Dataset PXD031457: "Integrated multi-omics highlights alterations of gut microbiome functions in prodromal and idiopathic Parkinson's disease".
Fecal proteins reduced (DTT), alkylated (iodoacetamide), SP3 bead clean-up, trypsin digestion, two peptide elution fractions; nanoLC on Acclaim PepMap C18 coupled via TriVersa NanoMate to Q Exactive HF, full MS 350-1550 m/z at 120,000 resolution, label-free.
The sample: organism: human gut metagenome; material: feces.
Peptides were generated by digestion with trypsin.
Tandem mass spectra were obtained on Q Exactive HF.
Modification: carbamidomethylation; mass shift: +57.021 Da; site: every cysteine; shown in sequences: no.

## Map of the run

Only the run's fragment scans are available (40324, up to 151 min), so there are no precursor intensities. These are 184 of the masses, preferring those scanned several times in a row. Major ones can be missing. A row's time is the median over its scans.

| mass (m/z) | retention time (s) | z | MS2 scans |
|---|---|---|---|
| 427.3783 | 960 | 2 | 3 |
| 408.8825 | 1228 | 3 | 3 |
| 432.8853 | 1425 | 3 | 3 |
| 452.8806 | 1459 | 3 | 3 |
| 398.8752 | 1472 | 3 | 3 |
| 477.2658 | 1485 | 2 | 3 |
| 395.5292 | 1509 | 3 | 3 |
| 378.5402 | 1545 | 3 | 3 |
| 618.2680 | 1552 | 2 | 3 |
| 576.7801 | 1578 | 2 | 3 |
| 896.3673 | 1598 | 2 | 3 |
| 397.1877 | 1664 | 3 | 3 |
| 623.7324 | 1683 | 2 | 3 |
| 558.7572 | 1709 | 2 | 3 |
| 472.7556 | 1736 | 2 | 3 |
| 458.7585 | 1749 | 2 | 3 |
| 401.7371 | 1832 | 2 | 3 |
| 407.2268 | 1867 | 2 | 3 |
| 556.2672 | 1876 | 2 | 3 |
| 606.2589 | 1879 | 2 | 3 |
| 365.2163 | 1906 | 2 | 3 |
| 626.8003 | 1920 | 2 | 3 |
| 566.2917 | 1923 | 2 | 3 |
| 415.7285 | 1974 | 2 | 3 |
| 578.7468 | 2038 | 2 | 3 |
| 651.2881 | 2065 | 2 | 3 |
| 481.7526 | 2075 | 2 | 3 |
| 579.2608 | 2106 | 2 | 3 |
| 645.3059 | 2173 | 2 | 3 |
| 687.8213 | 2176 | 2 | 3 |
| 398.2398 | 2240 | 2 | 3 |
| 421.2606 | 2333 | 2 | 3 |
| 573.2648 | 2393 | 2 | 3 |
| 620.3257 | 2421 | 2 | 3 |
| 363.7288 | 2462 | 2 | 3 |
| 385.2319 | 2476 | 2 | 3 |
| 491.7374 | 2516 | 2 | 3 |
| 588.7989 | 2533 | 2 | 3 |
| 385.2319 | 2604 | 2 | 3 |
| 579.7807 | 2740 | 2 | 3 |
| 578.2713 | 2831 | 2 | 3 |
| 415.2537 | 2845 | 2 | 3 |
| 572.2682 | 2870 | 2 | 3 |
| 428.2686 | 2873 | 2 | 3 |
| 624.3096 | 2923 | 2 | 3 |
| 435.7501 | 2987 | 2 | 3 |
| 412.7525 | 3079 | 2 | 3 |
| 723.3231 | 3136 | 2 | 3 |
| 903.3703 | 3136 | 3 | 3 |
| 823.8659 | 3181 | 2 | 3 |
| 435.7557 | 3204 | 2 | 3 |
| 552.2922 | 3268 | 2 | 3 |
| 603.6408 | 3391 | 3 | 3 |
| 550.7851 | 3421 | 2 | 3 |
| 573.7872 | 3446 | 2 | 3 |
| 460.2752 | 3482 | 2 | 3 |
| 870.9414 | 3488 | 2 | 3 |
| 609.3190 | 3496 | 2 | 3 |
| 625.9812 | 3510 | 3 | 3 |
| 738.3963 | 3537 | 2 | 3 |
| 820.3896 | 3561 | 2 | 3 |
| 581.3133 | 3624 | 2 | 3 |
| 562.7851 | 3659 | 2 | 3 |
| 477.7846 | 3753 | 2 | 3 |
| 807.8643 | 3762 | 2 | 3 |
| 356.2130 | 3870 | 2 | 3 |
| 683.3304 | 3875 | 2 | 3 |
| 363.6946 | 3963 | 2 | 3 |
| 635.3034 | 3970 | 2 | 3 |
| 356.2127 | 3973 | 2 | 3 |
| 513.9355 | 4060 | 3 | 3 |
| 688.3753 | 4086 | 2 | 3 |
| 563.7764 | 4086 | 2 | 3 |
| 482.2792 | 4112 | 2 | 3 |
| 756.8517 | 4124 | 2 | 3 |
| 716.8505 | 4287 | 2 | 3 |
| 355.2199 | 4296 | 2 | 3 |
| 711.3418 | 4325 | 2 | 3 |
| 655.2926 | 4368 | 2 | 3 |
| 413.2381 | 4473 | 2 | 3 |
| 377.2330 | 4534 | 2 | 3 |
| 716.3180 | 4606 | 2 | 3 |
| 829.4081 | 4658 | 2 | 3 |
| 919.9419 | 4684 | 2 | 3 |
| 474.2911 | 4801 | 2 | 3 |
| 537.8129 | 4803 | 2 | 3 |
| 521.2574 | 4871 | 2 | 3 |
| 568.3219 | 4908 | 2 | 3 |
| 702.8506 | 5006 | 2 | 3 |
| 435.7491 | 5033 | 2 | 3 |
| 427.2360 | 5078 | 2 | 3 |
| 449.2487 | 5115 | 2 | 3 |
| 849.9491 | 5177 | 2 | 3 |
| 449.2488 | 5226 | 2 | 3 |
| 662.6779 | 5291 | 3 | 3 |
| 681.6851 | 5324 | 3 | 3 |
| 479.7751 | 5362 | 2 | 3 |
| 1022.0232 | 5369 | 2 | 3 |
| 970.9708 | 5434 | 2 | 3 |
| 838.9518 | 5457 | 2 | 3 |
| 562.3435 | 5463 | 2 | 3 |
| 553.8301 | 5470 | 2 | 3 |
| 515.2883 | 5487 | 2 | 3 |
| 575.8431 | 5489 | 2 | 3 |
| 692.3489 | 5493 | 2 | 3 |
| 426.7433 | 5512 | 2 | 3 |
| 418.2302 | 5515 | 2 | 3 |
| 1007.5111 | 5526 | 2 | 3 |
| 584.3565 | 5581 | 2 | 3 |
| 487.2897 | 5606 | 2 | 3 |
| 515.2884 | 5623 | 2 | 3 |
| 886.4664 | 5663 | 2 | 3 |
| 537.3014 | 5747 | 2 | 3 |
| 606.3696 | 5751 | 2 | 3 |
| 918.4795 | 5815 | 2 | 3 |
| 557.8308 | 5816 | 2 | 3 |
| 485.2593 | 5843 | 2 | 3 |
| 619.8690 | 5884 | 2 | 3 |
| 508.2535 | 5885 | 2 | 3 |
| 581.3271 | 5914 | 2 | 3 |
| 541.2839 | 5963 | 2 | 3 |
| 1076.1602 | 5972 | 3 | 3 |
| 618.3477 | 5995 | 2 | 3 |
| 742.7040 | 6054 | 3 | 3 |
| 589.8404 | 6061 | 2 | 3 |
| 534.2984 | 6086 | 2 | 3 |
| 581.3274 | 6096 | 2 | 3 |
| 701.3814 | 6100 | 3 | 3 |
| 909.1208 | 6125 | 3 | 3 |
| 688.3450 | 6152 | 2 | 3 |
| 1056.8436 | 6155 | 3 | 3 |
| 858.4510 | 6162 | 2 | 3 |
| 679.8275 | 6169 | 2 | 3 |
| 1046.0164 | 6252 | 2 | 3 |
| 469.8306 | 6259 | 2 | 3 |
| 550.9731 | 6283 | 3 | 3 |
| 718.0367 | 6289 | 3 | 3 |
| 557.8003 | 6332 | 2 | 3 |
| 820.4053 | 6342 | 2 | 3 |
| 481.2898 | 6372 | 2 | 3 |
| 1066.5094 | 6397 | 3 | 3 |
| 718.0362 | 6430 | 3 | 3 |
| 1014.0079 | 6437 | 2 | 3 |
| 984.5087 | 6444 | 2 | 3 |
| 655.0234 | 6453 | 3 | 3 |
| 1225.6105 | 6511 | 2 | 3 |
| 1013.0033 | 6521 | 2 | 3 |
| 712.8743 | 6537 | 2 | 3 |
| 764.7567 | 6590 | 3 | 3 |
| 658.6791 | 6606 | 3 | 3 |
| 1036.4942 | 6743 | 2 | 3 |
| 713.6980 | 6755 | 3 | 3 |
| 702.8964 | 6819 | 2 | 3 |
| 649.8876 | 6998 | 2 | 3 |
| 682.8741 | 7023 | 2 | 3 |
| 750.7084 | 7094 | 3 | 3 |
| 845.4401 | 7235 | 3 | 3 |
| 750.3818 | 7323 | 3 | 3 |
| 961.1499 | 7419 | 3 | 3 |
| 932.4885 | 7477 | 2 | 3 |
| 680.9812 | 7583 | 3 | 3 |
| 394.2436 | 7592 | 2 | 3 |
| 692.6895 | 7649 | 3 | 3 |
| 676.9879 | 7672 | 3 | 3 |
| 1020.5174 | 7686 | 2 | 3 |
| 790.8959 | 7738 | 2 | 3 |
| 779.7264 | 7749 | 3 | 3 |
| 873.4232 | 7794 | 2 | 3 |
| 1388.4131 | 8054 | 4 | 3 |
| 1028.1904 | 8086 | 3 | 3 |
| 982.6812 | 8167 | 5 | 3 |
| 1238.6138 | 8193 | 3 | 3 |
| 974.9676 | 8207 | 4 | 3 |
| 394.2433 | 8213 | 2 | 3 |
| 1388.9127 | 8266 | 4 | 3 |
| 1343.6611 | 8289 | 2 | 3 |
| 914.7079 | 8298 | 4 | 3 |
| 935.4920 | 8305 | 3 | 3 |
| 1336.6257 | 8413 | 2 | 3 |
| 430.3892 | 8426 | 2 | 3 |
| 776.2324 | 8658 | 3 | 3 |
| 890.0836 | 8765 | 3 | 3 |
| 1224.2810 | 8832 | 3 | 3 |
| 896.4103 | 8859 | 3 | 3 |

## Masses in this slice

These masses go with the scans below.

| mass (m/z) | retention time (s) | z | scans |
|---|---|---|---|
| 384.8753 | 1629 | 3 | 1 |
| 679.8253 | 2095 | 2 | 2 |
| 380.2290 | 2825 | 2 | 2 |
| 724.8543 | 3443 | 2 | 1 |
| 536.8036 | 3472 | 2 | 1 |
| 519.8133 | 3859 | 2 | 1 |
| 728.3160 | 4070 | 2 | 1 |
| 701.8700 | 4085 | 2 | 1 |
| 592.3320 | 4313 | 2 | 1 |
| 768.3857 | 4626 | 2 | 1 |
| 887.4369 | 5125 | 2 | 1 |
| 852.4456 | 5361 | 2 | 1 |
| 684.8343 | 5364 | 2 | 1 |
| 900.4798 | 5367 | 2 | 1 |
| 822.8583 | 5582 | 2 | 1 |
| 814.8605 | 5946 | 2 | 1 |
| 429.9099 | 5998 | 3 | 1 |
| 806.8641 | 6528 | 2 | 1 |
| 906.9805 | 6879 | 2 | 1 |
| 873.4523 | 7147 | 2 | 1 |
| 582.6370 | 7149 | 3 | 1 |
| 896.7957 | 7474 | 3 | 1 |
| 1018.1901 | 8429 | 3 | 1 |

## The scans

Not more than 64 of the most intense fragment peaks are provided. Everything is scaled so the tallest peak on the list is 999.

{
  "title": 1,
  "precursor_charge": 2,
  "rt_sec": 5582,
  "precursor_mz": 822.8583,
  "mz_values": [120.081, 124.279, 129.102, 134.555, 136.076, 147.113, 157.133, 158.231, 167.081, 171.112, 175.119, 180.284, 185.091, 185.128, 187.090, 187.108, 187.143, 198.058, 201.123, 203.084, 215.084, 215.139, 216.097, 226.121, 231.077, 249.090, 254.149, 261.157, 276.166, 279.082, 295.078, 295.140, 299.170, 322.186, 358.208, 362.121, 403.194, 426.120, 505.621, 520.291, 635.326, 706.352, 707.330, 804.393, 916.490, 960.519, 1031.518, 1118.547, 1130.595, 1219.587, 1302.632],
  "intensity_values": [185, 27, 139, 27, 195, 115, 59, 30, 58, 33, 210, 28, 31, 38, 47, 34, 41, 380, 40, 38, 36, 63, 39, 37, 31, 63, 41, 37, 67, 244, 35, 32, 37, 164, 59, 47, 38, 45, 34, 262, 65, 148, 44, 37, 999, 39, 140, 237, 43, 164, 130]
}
Likeliest peptide: M(ox)MM(ox)TSDPIADMLTR (0.50); or MM(ox)M(ox)TSDPIADMLTR (0.35); or M(ox)M(ox)MTSDPIADMLTR (0.10)
Too few site-determining ions to place the modification firmly.
Annotation (top candidate): 175.119 = y(1), 276.166 = y(2), 520.291 = y(4), 635.326 = y(5), 706.352 = y(6), 916.490 = y(8), 1031.518 = y(9), 1118.547 = y(10), 1219.587 = y(11), 279.082 = b(2), 426.120 = b(3), 1302.632 = y(12)-CH4SO, 215.084 = b(2)-CH4SO, 362.121 = b(3)-CH4SO, 157.133 = internal IA-CO, 185.128 = internal IA, 187.143 = internal LT-CO, 215.139 = internal LT, 231.077 = internal M(ox)T-H2O, 249.090 = internal M(ox)T

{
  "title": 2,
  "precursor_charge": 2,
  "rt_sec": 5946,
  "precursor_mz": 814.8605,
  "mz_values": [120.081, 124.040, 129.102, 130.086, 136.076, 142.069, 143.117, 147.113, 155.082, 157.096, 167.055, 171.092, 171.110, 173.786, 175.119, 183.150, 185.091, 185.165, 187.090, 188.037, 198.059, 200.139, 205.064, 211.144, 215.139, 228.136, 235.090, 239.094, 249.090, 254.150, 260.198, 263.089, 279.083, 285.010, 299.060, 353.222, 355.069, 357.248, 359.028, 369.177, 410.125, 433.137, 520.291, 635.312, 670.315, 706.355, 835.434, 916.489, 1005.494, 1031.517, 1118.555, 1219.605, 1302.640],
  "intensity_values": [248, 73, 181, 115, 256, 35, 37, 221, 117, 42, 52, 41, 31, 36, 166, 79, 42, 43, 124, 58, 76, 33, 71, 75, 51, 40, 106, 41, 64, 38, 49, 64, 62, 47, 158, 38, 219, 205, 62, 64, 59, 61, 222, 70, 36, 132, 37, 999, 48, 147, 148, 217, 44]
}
Likeliest peptide: MMM(ox)TSDPIADMLTR (0.40); or M(ox)MMTSDPIADMLTR (0.35); or MM(ox)MTSDPIADMLTR (0.20)
Too few site-determining ions to place the modification firmly.
Annotation (top candidate): 175.119 = y(1), 520.291 = y(4), 635.312 = y(5), 706.355 = y(6), 916.489 = y(8), 1031.517 = y(9), 1118.555 = y(10), 1219.605 = y(11), 263.089 = b(2), 410.125 = b(3), 1302.640 = y(12)-CH4SO, 235.090 = a(2), 183.150 = internal PI-CO, 211.144 = internal PI, 215.139 = internal LT, 249.090 = internal M(ox)T, 279.083 = internal MM(ox)

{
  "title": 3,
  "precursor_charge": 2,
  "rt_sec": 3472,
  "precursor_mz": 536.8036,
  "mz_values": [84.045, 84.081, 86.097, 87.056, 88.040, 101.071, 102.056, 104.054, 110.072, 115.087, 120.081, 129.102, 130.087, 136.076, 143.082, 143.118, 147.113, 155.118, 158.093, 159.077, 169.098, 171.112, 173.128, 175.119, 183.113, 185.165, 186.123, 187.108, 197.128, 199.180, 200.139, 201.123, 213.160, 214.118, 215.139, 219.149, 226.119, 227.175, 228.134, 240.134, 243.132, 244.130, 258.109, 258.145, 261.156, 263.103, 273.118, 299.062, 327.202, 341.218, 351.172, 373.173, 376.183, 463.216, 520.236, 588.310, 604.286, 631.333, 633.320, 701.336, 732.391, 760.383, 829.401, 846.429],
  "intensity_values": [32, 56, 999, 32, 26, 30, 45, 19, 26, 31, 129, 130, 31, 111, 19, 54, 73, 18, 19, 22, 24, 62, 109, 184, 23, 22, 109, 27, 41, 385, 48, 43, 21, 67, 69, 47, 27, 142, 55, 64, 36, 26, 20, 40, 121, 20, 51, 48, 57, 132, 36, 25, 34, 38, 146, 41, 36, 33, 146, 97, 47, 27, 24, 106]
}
Likeliest peptide: IINVLGSDNK (0.99)
Annotation: 147.113 = y(1), 261.156 = y(2), 376.183 = y(3), 463.216 = y(4), 520.236 = y(5), 633.320 = y(6), 732.391 = y(7), 846.429 = y(8), 227.175 = b(2), 341.218 = b(3), 129.102 = y(1)-H2O, 130.087 = y(1)-NH3, 244.130 = y(2)-NH3, 829.401 = y(8)-NH3, 199.180 = a(2), 143.118 = internal LG-CO, 171.112 = internal LG, 185.165 = internal VL-CO, 186.123 = internal NV-CO, 200.139 = internal IN-CO, 213.160 = internal VL, 214.118 = internal NV, 228.134 = internal IN, 240.134 = internal LGS-H2O, 258.145 = internal LGS, 327.202 = internal INV, 373.173 = internal LGSD, 84.081 = imm K-NH3, 86.097 = imm L/I, 87.056 = imm N, 88.040 = imm D

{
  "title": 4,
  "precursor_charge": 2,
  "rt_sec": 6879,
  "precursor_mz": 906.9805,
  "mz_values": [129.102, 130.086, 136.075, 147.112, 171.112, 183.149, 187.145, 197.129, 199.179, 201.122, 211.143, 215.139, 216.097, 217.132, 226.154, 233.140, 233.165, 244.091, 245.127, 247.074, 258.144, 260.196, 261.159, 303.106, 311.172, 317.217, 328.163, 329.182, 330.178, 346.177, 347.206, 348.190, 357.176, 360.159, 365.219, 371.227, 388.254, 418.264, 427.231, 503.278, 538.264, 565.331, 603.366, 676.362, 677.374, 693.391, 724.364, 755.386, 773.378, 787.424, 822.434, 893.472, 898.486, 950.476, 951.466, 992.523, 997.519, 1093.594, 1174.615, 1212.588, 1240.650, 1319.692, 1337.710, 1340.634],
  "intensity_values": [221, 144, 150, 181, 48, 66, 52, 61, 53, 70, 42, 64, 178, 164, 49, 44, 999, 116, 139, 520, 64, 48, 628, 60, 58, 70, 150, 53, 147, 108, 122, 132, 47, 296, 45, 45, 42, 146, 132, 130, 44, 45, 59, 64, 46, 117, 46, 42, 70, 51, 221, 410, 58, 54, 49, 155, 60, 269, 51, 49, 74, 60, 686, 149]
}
Likeliest peptide: FLSQPFTVAEQFTGLK (0.99)
Annotation: 147.112 = y(1), 260.196 = y(2), 317.217 = y(3), 418.264 = y(4), 565.331 = y(5), 693.391 = y(6), 822.434 = y(7), 893.472 = y(8), 1093.594 = y(10), 1240.650 = y(11), 1337.710 = y(12), 261.159 = b(2), 348.190 = b(3), 129.102 = y(1)-H2O, 130.086 = y(1)-NH3, 676.362 = y(6)-NH3, 1319.692 = y(12)-H2O, 330.178 = b(3)-H2O, 233.165 = a(2), 171.112 = internal VA, 201.122 = internal LS, 216.097 = internal SQ, 217.132 = internal PF-CO, 245.127 = internal PF, 311.172 = internal LSQ-H2O, 328.163 = internal PFT-H2O, 329.182 = internal LSQ, 346.177 = internal PFT, 677.374 = y(6)-NH3 M+1

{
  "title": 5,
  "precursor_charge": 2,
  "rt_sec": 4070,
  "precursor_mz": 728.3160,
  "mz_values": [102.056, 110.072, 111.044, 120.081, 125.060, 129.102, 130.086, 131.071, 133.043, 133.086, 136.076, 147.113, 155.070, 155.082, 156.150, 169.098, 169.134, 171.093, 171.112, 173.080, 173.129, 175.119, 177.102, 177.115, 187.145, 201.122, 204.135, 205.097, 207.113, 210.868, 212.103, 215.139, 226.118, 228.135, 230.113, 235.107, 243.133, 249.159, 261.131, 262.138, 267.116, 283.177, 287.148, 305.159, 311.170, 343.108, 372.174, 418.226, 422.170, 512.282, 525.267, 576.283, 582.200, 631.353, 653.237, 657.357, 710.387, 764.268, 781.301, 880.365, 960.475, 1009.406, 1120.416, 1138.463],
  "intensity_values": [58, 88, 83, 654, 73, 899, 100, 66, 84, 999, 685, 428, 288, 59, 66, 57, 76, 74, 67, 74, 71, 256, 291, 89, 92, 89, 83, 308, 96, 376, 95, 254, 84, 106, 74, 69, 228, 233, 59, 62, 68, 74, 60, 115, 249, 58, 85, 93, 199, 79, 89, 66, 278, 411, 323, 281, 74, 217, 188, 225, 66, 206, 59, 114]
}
Likeliest peptide: GFIEEVQACCDK (0.99)
Annotation: 147.113 = y(1), 262.138 = y(2), 422.170 = y(3), 582.200 = y(4), 653.237 = y(5), 781.301 = y(6), 880.365 = y(7), 1009.406 = y(8), 205.097 = b(2), 129.102 = y(1)-H2O, 130.086 = y(1)-NH3, 764.268 = y(6)-NH3, 177.102 = a(2), 372.174 = internal IEE, 102.056 = imm E, 120.081 = imm F, 133.043 = imm C(cam)

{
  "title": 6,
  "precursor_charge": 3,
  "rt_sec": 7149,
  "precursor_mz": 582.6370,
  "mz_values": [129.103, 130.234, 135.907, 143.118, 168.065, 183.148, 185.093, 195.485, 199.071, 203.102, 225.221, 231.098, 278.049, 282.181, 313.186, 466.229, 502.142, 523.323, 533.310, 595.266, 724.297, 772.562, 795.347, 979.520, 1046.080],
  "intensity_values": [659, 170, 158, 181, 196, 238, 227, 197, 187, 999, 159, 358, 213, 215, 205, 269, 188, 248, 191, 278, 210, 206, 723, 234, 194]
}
Likeliest peptide: QIAPIVSELAEEFDGK (0.90)
Annotation: 466.229 = y(4), 595.266 = y(5), 795.347 = y(7), 313.186 = b(3), 523.323 = b(5), 129.103 = y(1)-H2O, 282.181 = internal IAP

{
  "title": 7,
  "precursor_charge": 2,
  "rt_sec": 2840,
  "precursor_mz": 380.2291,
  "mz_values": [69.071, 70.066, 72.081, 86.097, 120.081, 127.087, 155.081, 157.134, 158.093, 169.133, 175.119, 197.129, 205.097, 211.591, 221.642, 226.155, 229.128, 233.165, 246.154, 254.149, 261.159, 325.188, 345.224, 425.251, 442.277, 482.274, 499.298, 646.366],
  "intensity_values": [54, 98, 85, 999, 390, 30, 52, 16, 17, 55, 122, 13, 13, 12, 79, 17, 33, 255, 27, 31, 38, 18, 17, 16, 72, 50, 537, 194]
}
Likeliest peptide: IFGPVAR (0.99)
Annotation: 175.119 = y(1), 246.154 = y(2), 345.224 = y(3), 442.277 = y(4), 221.642 = y(4)^2, 499.298 = y(5), 646.366 = y(6), 261.159 = b(2), 158.093 = y(1)-NH3, 229.128 = y(2)-NH3, 425.251 = y(4)-NH3, 482.274 = y(5)-NH3, 233.165 = a(2), 127.087 = internal GP-CO, 155.081 = internal GP, 169.133 = internal PV-CO, 197.129 = internal PV, 205.097 = internal FG, 254.149 = internal GPV, 325.188 = internal GPVA, 70.066 = imm P, 72.081 = imm V, 86.097 = imm L/I, 120.081 = imm F

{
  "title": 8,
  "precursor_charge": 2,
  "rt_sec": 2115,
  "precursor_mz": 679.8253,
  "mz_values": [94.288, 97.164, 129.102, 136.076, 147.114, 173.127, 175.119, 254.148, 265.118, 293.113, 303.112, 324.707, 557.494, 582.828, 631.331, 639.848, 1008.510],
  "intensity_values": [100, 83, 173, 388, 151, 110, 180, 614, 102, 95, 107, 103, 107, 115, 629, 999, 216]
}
Likeliest peptide: none found

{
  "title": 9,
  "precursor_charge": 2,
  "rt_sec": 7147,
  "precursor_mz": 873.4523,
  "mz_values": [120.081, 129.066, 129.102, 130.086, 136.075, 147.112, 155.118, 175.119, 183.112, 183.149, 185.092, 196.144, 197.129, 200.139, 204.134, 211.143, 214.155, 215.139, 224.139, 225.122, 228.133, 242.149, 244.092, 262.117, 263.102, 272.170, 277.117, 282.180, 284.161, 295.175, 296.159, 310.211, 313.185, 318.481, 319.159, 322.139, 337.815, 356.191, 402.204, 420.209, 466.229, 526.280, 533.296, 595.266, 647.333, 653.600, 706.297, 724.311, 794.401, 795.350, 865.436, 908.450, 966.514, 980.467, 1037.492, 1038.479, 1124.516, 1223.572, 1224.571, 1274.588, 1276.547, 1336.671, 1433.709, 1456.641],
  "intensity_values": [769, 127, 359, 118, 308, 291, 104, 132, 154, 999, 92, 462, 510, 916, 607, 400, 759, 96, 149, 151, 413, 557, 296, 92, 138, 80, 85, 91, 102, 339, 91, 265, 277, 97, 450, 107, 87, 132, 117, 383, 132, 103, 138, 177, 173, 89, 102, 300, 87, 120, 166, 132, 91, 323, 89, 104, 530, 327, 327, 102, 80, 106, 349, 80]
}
Same neutral mass as scan 6, at another charge and at about the same time. Recurring here: that scan's b(3), y(4), y(5) and y(7).
Likeliest peptide: QIAPIVSELAEEFDGK (0.99)
Annotation: 147.112 = y(1), 204.134 = y(2), 319.159 = y(3), 466.229 = y(4), 595.266 = y(5), 724.311 = y(6), 795.350 = y(7), 908.450 = y(8), 1037.492 = y(9), 1124.516 = y(10), 1223.572 = y(11), 1336.671 = y(12), 1433.709 = y(13), 242.149 = b(2), 313.185 = b(3), 129.102 = y(1)-H2O, 130.086 = y(1)-NH3, 706.297 = y(6)-H2O, 224.139 = b(2)-H2O, 225.122 = b(2)-NH3, 295.175 = b(3)-H2O, 296.159 = b(3)-NH3, 214.155 = a(2), 183.149 = internal PI-CO, 211.143 = internal PI, 263.102 = internal FD, 277.117 = internal EF, 282.180 = internal IAP, 310.211 = internal PIV, 526.280 = internal PIVSE, 120.081 = imm F, 1038.479 = y(9) M+1, 1224.571 = y(11) M+1

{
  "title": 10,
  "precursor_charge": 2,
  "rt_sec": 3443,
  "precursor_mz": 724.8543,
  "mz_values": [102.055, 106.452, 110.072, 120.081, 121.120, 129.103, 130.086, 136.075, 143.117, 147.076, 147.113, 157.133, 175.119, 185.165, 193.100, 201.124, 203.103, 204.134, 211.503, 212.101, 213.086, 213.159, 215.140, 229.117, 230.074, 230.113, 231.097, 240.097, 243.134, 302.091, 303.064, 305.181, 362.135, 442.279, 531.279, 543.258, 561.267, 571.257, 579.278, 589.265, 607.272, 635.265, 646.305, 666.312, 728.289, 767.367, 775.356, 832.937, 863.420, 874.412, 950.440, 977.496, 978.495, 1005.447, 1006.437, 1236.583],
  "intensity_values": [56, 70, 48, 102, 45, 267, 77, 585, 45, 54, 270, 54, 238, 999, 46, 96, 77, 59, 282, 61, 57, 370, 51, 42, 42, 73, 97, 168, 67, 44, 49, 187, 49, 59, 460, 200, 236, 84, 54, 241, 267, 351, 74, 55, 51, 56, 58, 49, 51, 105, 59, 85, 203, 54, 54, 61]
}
Likeliest peptide: IVTEMVEDPETGK with an M+1 precursor (0.99)
Annotation: 147.113 = y(1), 204.134 = y(2), 305.181 = y(3), 531.279 = y(5), 646.305 = y(6), 874.412 = y(8), 1005.447 = y(9), 213.159 = b(2), 129.103 = y(1)-H2O, 130.086 = y(1)-NH3, 185.165 = a(2), 362.135 = internal TEM, 102.055 = imm E, 1006.437 = y(9) M+1

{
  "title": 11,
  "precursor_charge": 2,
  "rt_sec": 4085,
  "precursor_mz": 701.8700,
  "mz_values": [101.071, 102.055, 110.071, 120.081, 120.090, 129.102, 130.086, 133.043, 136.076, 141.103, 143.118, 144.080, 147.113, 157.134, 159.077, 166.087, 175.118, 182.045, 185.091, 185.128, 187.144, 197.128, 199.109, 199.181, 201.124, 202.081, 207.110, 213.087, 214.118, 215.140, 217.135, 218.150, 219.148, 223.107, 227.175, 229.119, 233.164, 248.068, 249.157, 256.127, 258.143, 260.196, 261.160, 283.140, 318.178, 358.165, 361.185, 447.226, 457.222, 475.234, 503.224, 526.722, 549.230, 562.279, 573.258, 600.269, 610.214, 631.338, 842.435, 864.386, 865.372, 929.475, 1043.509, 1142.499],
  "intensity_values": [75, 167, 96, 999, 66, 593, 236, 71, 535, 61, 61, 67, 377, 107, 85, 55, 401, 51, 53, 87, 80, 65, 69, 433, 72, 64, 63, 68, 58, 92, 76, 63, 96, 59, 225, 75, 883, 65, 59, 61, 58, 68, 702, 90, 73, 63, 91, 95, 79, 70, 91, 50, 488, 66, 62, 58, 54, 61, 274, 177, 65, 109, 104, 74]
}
Likeliest peptide: LFVNSPNALEGNK (0.98)
Annotation: 147.113 = y(1), 318.178 = y(3), 447.226 = y(4), 631.338 = y(6), 842.435 = y(8), 929.475 = y(9), 1043.509 = y(10), 261.160 = b(2), 129.102 = y(1)-H2O, 130.086 = y(1)-NH3, 233.164 = a(2), 283.140 = internal PNA, 361.185 = internal FVN, 102.055 = imm E, 120.081 = imm F

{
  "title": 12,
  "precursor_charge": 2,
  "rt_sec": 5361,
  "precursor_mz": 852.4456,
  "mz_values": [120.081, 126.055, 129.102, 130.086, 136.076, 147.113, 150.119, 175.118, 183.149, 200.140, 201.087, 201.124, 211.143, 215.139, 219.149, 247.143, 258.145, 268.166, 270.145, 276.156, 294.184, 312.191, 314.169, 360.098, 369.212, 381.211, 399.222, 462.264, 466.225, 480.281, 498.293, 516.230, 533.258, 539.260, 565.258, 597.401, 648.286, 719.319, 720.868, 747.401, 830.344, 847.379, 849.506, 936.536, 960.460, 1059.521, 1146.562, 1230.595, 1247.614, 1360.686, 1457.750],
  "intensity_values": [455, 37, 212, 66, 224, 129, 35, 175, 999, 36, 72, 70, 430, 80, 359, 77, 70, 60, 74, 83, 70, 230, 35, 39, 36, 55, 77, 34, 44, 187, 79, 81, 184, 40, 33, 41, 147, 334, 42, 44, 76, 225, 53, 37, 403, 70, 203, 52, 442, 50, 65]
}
Likeliest peptide: FVPITSVIQADQEEK (0.99)
Annotation: 147.113 = y(1), 276.156 = y(2), 533.258 = y(4), 648.286 = y(5), 719.319 = y(6), 847.379 = y(7), 960.460 = y(8), 1059.521 = y(9), 1146.562 = y(10), 1247.614 = y(11), 1360.686 = y(12), 1457.750 = y(13), 247.143 = b(2), 129.102 = y(1)-H2O, 130.086 = y(1)-NH3, 258.145 = y(2)-H2O, 516.230 = y(4)-NH3, 830.344 = y(7)-NH3, 1230.595 = y(11)-NH3, 720.868 = y(13)-NH3^2, 219.149 = a(2), 183.149 = internal PI-CO, 211.143 = internal PI, 215.139 = internal IT, 294.184 = internal PIT-H2O, 312.191 = internal PIT, 399.222 = internal PITS, 498.293 = internal PITSV, 120.081 = imm F

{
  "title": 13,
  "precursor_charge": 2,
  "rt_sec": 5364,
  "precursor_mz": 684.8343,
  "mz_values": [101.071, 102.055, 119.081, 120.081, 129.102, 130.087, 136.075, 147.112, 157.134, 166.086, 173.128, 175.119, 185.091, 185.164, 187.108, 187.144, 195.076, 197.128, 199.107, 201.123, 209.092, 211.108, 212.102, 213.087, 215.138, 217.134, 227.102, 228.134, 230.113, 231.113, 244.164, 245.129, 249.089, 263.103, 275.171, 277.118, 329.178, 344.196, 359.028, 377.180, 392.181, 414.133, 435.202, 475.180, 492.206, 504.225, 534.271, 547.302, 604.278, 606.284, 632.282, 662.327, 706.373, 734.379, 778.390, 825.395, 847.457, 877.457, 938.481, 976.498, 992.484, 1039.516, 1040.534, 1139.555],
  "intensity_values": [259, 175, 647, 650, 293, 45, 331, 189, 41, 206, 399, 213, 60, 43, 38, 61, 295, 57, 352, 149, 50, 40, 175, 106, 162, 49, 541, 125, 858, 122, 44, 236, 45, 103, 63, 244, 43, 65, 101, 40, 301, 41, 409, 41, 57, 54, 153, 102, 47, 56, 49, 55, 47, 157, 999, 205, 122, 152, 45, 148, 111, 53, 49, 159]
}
Likeliest peptide: TQFDVPFVCGAK (0.99)
Annotation: 147.112 = y(1), 275.171 = y(3), 435.202 = y(4), 534.271 = y(5), 778.390 = y(7), 877.457 = y(8), 992.484 = y(9), 1139.555 = y(10), 230.113 = b(2), 377.180 = b(3), 492.206 = b(4), 129.102 = y(1)-H2O, 130.087 = y(1)-NH3, 201.123 = y(2)-NH3, 212.102 = b(2)-H2O, 213.087 = b(2)-NH3, 475.180 = b(4)-NH3, 344.196 = internal VPF, 504.225 = internal PFVC, 632.282 = internal PFVCGA, 101.071 = imm Q, 120.081 = imm F, 231.113 = b(2) M+1

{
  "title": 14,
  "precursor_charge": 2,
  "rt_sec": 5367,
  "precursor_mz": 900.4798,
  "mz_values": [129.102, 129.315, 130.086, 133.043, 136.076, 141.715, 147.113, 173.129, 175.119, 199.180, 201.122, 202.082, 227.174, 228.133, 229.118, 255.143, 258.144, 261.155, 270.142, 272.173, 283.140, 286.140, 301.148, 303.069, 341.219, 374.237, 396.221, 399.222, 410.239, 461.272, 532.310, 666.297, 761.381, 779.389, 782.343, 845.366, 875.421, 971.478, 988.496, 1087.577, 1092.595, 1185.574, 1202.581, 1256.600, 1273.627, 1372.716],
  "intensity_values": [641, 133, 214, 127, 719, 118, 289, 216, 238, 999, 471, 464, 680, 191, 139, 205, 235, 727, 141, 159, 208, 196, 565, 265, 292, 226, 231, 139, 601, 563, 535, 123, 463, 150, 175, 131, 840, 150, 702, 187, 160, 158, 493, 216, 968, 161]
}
Likeliest peptide: LINSVADVINNDASIGGK (0.99)
Annotation: 147.113 = y(1), 261.155 = y(3), 374.237 = y(4), 461.272 = y(5), 532.310 = y(6), 761.381 = y(8), 875.421 = y(9), 988.496 = y(10), 1087.577 = y(11), 1202.581 = y(12), 1273.627 = y(13), 1372.716 = y(14), 227.174 = b(2), 341.219 = b(3), 129.102 = y(1)-H2O, 130.086 = y(1)-NH3, 971.478 = y(10)-NH3, 1185.574 = y(12)-NH3, 1256.600 = y(13)-NH3, 410.239 = b(4)-H2O, 199.180 = a(2), 173.129 = internal SI-CO, 201.122 = internal SI, 202.082 = internal NS, 228.133 = internal IN, 258.144 = internal SVA, 283.140 = internal NSV-H2O, 286.140 = internal VAD, 301.148 = internal NSV, 399.222 = internal ADVI

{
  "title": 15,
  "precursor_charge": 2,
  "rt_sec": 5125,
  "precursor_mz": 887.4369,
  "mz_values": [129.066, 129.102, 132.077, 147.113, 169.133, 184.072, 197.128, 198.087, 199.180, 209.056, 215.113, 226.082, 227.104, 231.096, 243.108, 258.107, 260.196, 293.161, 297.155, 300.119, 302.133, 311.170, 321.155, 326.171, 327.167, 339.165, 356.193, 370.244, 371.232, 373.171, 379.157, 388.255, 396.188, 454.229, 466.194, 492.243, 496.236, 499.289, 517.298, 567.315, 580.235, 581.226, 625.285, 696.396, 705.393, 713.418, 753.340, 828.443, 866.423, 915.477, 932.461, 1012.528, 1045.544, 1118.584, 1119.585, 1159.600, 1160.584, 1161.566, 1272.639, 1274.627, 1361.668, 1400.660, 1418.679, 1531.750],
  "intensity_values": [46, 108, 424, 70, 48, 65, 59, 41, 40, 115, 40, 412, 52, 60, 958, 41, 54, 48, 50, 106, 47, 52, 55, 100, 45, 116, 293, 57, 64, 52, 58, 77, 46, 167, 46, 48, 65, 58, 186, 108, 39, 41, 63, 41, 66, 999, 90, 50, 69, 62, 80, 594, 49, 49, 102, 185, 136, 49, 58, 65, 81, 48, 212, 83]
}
Likeliest peptide: NQLGSDFPSDPVEQLK (0.99)
Annotation: 147.113 = y(1), 260.196 = y(2), 388.255 = y(3), 517.298 = y(4), 713.418 = y(6), 828.443 = y(7), 915.477 = y(8), 1012.528 = y(9), 1159.600 = y(10), 1274.627 = y(11), 1361.668 = y(12), 1418.679 = y(13), 1531.750 = y(14), 243.108 = b(2), 356.193 = b(3), 129.102 = y(1)-H2O, 370.244 = y(3)-H2O, 371.232 = y(3)-NH3, 499.289 = y(4)-H2O, 696.396 = y(6)-NH3, 1400.660 = y(13)-H2O, 226.082 = b(2)-NH3, 339.165 = b(3)-NH3, 396.188 = b(4)-NH3, 215.113 = a(2), 169.133 = internal PV-CO, 197.128 = internal PV, 258.107 = internal EQ, 300.119 = internal PSD, 326.171 = internal PVE, 373.171 = internal LGSD, 454.229 = internal PVEQ, 496.236 = internal PSDPV, 567.315 = internal PVEQL, 625.285 = internal PSDPVE

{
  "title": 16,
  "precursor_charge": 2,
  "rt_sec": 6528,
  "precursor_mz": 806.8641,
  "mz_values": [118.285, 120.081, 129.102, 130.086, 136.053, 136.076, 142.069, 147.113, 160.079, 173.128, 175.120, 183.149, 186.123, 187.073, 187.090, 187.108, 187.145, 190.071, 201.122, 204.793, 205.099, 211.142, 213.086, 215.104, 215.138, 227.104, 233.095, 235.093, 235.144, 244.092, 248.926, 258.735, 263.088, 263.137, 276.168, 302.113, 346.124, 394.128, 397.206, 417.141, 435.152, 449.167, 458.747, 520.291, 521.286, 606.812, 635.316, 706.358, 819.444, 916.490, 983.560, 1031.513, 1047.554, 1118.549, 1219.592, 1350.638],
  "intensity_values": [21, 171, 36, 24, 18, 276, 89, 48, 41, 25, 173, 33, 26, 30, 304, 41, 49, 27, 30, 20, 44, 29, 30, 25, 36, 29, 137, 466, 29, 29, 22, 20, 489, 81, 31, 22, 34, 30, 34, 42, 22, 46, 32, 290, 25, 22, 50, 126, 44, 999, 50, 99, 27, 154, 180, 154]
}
Likeliest peptide: MMMTSDPIADMLTR (0.99)
Annotation: 175.120 = y(1), 276.168 = y(2), 520.291 = y(4), 635.316 = y(5), 706.358 = y(6), 819.444 = y(7), 916.490 = y(8), 458.747 = y(8)^2, 1031.513 = y(9), 1118.549 = y(10), 1219.592 = y(11), 1350.638 = y(12), 263.088 = b(2), 394.128 = b(3), 235.093 = a(2), 183.149 = internal PI-CO, 187.073 = internal AD, 187.145 = internal LT-CO, 205.099 = internal MT-CO, 211.142 = internal PI, 213.086 = internal DP, 215.138 = internal LT, 233.095 = internal MT, 397.206 = internal DPIA, 435.152 = internal MTSD, 521.286 = y(4) M+1

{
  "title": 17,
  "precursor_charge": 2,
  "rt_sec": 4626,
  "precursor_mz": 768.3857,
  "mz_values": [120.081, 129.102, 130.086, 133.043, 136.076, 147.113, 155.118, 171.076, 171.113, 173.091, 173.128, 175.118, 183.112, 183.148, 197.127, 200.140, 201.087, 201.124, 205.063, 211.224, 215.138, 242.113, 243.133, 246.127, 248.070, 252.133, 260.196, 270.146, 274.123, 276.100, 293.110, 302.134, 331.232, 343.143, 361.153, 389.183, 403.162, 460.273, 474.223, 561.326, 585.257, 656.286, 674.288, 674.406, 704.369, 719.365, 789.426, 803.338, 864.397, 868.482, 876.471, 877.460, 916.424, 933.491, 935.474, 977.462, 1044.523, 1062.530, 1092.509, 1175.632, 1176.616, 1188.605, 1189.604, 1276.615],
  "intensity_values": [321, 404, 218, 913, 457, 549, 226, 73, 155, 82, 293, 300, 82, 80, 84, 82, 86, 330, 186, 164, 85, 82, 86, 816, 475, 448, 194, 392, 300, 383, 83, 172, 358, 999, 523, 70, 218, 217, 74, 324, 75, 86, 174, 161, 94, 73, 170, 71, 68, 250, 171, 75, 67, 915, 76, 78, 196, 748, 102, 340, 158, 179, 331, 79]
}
Likeliest peptide: ISCLEGSDITEAIK (0.99)
Annotation: 147.113 = y(1), 260.196 = y(2), 331.232 = y(3), 460.273 = y(4), 561.326 = y(5), 674.406 = y(6), 789.426 = y(7), 876.471 = y(8), 933.491 = y(9), 1062.530 = y(10), 1175.632 = y(11), 201.124 = b(2), 361.153 = b(3), 129.102 = y(1)-H2O, 130.086 = y(1)-NH3, 1044.523 = y(10)-H2O, 183.112 = b(2)-H2O, 343.143 = b(3)-H2O, 585.257 = b(5)-H2O, 173.128 = a(2), 173.091 = internal EA-CO, 197.127 = internal IT-H2O, 201.087 = internal EA, 215.138 = internal IT, 243.133 = internal LE, 246.127 = internal CL-CO, 248.070 = internal SC, 274.123 = internal CL, 302.134 = internal TEA, 403.162 = internal CLE, 133.043 = imm C(cam), 877.460 = y(8) M+1, 1176.616 = y(11) M+1

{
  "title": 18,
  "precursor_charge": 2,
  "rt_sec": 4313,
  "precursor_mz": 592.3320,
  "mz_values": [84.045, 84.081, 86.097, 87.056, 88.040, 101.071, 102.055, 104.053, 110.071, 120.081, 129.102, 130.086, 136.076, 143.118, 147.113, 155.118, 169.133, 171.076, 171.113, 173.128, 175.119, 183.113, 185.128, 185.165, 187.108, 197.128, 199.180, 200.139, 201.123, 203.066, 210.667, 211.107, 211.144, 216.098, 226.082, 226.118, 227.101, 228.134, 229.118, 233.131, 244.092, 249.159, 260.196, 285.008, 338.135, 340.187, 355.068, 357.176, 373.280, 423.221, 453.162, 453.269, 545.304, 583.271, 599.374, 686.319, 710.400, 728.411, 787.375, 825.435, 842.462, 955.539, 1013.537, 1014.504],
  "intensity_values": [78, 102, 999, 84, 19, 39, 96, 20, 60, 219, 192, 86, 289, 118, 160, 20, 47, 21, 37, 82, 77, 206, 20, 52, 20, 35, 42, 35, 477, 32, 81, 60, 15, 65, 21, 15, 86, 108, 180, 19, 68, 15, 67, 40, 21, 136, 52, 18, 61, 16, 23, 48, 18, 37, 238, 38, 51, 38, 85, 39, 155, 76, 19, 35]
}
Likeliest peptide: EVINEPELLK (0.99)
Annotation: 147.113 = y(1), 260.196 = y(2), 373.280 = y(3), 599.374 = y(5), 728.411 = y(6), 842.462 = y(7), 955.539 = y(8), 229.118 = b(2), 129.102 = y(1)-H2O, 130.086 = y(1)-NH3, 710.400 = y(6)-H2O, 825.435 = y(7)-NH3, 211.107 = b(2)-H2O, 102.055 = a(1), 201.123 = a(2), 200.139 = internal IN-CO, 216.098 = internal NE-CO, 226.082 = internal NE-H2O, 227.101 = internal EP, 228.134 = internal IN, 244.092 = internal NE, 340.187 = internal PEL, 357.176 = internal INE, 453.269 = internal PELL, 84.045 = imm E-H2O, 84.081 = imm K-NH3, 86.097 = imm L/I, 87.056 = imm N

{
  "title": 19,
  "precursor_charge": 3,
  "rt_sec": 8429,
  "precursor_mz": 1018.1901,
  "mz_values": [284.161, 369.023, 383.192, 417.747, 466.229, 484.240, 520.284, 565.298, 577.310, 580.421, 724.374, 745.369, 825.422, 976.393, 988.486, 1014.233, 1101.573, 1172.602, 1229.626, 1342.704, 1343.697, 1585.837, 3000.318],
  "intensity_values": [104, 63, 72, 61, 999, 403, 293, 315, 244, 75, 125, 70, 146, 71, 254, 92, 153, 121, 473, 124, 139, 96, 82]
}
Likeliest peptide: (pyro)-QASLTVSGQLEGELAATALGAIYTFGPTFR (0.90)
Annotation: 520.284 = y(4), 577.310 = y(5), 724.374 = y(6), 825.422 = y(7), 988.486 = y(8), 1101.573 = y(9), 1172.602 = y(10), 1229.626 = y(11), 1342.704 = y(12), 1585.837 = y(15), 383.192 = b(4), 484.240 = b(5), 466.229 = b(5)-H2O, 565.298 = b(6)-H2O, 1343.697 = y(12) M+1

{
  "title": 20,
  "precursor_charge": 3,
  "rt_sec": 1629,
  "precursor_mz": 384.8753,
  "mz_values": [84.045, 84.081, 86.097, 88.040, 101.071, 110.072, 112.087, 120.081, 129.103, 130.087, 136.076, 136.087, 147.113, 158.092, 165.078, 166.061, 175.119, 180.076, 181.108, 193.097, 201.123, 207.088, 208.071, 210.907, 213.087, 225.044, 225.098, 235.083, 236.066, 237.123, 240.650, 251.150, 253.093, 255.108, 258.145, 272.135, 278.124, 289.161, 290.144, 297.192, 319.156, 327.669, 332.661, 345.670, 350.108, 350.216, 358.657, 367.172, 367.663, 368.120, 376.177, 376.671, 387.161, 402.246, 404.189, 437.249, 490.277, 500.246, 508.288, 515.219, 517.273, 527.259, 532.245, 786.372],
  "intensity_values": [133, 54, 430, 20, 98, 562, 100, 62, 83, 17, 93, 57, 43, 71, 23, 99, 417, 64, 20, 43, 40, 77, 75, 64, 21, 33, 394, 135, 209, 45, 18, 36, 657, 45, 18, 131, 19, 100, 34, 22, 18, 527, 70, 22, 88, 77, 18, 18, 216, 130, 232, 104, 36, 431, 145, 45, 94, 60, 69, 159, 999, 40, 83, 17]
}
Likeliest peptide: VIHSALQNDR (0.98)
Annotation: 175.119 = y(1), 290.144 = y(2), 404.189 = y(3), 532.245 = y(4), 350.216 = b(3), 437.249 = b(4), 508.288 = b(5), 158.092 = y(1)-NH3, 272.135 = y(2)-H2O, 387.161 = y(3)-NH3, 515.219 = y(4)-NH3, 786.372 = y(7)-NH3, 490.277 = b(5)-H2O, 84.045 = imm Q-NH3, 86.097 = imm L/I, 88.040 = imm D, 101.071 = imm Q, 110.072 = imm H, 112.087 = imm R-NH3

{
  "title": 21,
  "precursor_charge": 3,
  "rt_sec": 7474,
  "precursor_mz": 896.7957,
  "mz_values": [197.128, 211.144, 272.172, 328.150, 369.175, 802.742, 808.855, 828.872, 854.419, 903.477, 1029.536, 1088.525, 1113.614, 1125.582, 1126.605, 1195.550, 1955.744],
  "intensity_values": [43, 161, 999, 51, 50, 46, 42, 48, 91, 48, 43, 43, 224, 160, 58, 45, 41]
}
Likeliest peptide: unknown

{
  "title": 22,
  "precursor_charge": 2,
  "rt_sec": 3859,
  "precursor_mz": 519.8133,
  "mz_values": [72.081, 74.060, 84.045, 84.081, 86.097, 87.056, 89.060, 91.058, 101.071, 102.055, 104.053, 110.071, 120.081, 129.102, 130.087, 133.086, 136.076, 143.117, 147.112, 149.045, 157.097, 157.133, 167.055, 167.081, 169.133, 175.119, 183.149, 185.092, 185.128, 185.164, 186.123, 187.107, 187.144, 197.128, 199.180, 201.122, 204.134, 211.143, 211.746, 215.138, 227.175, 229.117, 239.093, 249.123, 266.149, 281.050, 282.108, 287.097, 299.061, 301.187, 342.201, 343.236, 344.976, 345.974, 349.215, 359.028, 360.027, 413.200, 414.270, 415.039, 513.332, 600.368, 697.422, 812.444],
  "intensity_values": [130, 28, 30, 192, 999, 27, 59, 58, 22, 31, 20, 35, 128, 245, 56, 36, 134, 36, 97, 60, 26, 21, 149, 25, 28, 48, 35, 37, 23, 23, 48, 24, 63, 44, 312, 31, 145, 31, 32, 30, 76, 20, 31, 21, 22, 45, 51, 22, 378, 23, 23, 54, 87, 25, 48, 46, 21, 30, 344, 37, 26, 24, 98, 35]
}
Likeliest peptide: IIDPSVPIGK (0.99)
Annotation: 147.112 = y(1), 204.134 = y(2), 414.270 = y(4), 513.332 = y(5), 600.368 = y(6), 697.422 = y(7), 349.215 = y(7)^2, 812.444 = y(8), 227.175 = b(2), 342.201 = b(3), 129.102 = y(1)-H2O, 130.087 = y(1)-NH3, 186.123 = y(2)-H2O, 187.107 = y(2)-NH3, 199.180 = a(2), 157.097 = internal PS-CO, 167.081 = internal PS-H2O, 169.133 = internal VP-CO, 183.149 = internal PI-CO, 185.092 = internal PS, 197.128 = internal VP, 201.122 = internal ID-CO, 211.143 = internal PI, 229.117 = internal ID, 413.200 = internal IDPS, 72.081 = imm V, 84.081 = imm K-NH3, 86.097 = imm L/I

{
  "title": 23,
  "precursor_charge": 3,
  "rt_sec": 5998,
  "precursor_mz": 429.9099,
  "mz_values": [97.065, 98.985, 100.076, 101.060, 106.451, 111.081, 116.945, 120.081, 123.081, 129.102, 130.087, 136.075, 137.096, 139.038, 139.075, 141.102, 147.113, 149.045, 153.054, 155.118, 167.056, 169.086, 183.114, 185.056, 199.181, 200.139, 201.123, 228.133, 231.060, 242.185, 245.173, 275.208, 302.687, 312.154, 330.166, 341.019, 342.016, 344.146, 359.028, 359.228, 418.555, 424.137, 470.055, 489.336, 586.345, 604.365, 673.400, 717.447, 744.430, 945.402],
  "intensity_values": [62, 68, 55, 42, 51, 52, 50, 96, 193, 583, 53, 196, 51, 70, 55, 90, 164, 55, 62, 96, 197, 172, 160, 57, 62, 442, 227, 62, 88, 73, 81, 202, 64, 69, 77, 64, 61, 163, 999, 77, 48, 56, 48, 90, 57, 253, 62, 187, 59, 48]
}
Likeliest peptide: NLDDLLDTLKK (0.99)
Annotation: 147.113 = y(1), 275.208 = y(2), 489.336 = y(4), 245.173 = y(4)^2, 604.365 = y(5), 302.687 = y(5)^2, 717.447 = y(6), 359.228 = y(6)^2, 228.133 = b(2), 129.102 = y(1)-H2O, 130.087 = y(1)-NH3, 586.345 = y(5)-H2O, 200.139 = a(2), 312.154 = internal LDT-H2O, 330.166 = internal LDT, 344.146 = internal LDD

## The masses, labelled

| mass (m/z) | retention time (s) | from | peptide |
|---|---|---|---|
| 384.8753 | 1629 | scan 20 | VIHSALQNDR |
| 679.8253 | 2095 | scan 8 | unknown |
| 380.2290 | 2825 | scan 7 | IFGPVAR |
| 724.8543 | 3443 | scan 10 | IVTEMVEDPETGK with an M+1 precursor |
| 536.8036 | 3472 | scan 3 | IINVLGSDNK |
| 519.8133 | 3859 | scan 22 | IIDPSVPIGK |
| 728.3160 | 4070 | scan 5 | GFIEEVQACCDK |
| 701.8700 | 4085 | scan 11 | LFVNSPNALEGNK |
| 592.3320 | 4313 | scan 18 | EVINEPELLK |
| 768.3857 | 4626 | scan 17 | ISCLEGSDITEAIK |
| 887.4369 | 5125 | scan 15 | NQLGSDFPSDPVEQLK |
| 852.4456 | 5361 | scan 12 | FVPITSVIQADQEEK |
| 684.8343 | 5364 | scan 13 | TQFDVPFVCGAK |
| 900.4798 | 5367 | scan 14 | LINSVADVINNDASIGGK |
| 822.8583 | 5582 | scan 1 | M(ox)MM(ox)TSDPIADMLTR (site uncertain) |
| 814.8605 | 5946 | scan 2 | MMM(ox)TSDPIADMLTR (site uncertain) |
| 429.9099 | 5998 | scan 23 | NLDDLLDTLKK |
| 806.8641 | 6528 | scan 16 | MMMTSDPIADMLTR |
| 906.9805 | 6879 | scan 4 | FLSQPFTVAEQFTGLK |
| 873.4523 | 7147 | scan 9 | QIAPIVSELAEEFDGK |
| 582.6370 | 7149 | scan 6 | QIAPIVSELAEEFDGK |
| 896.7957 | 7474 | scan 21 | unknown |
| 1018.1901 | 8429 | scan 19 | (pyro)-QASLTVSGQLEGELAATALGAIYTFGPTFR |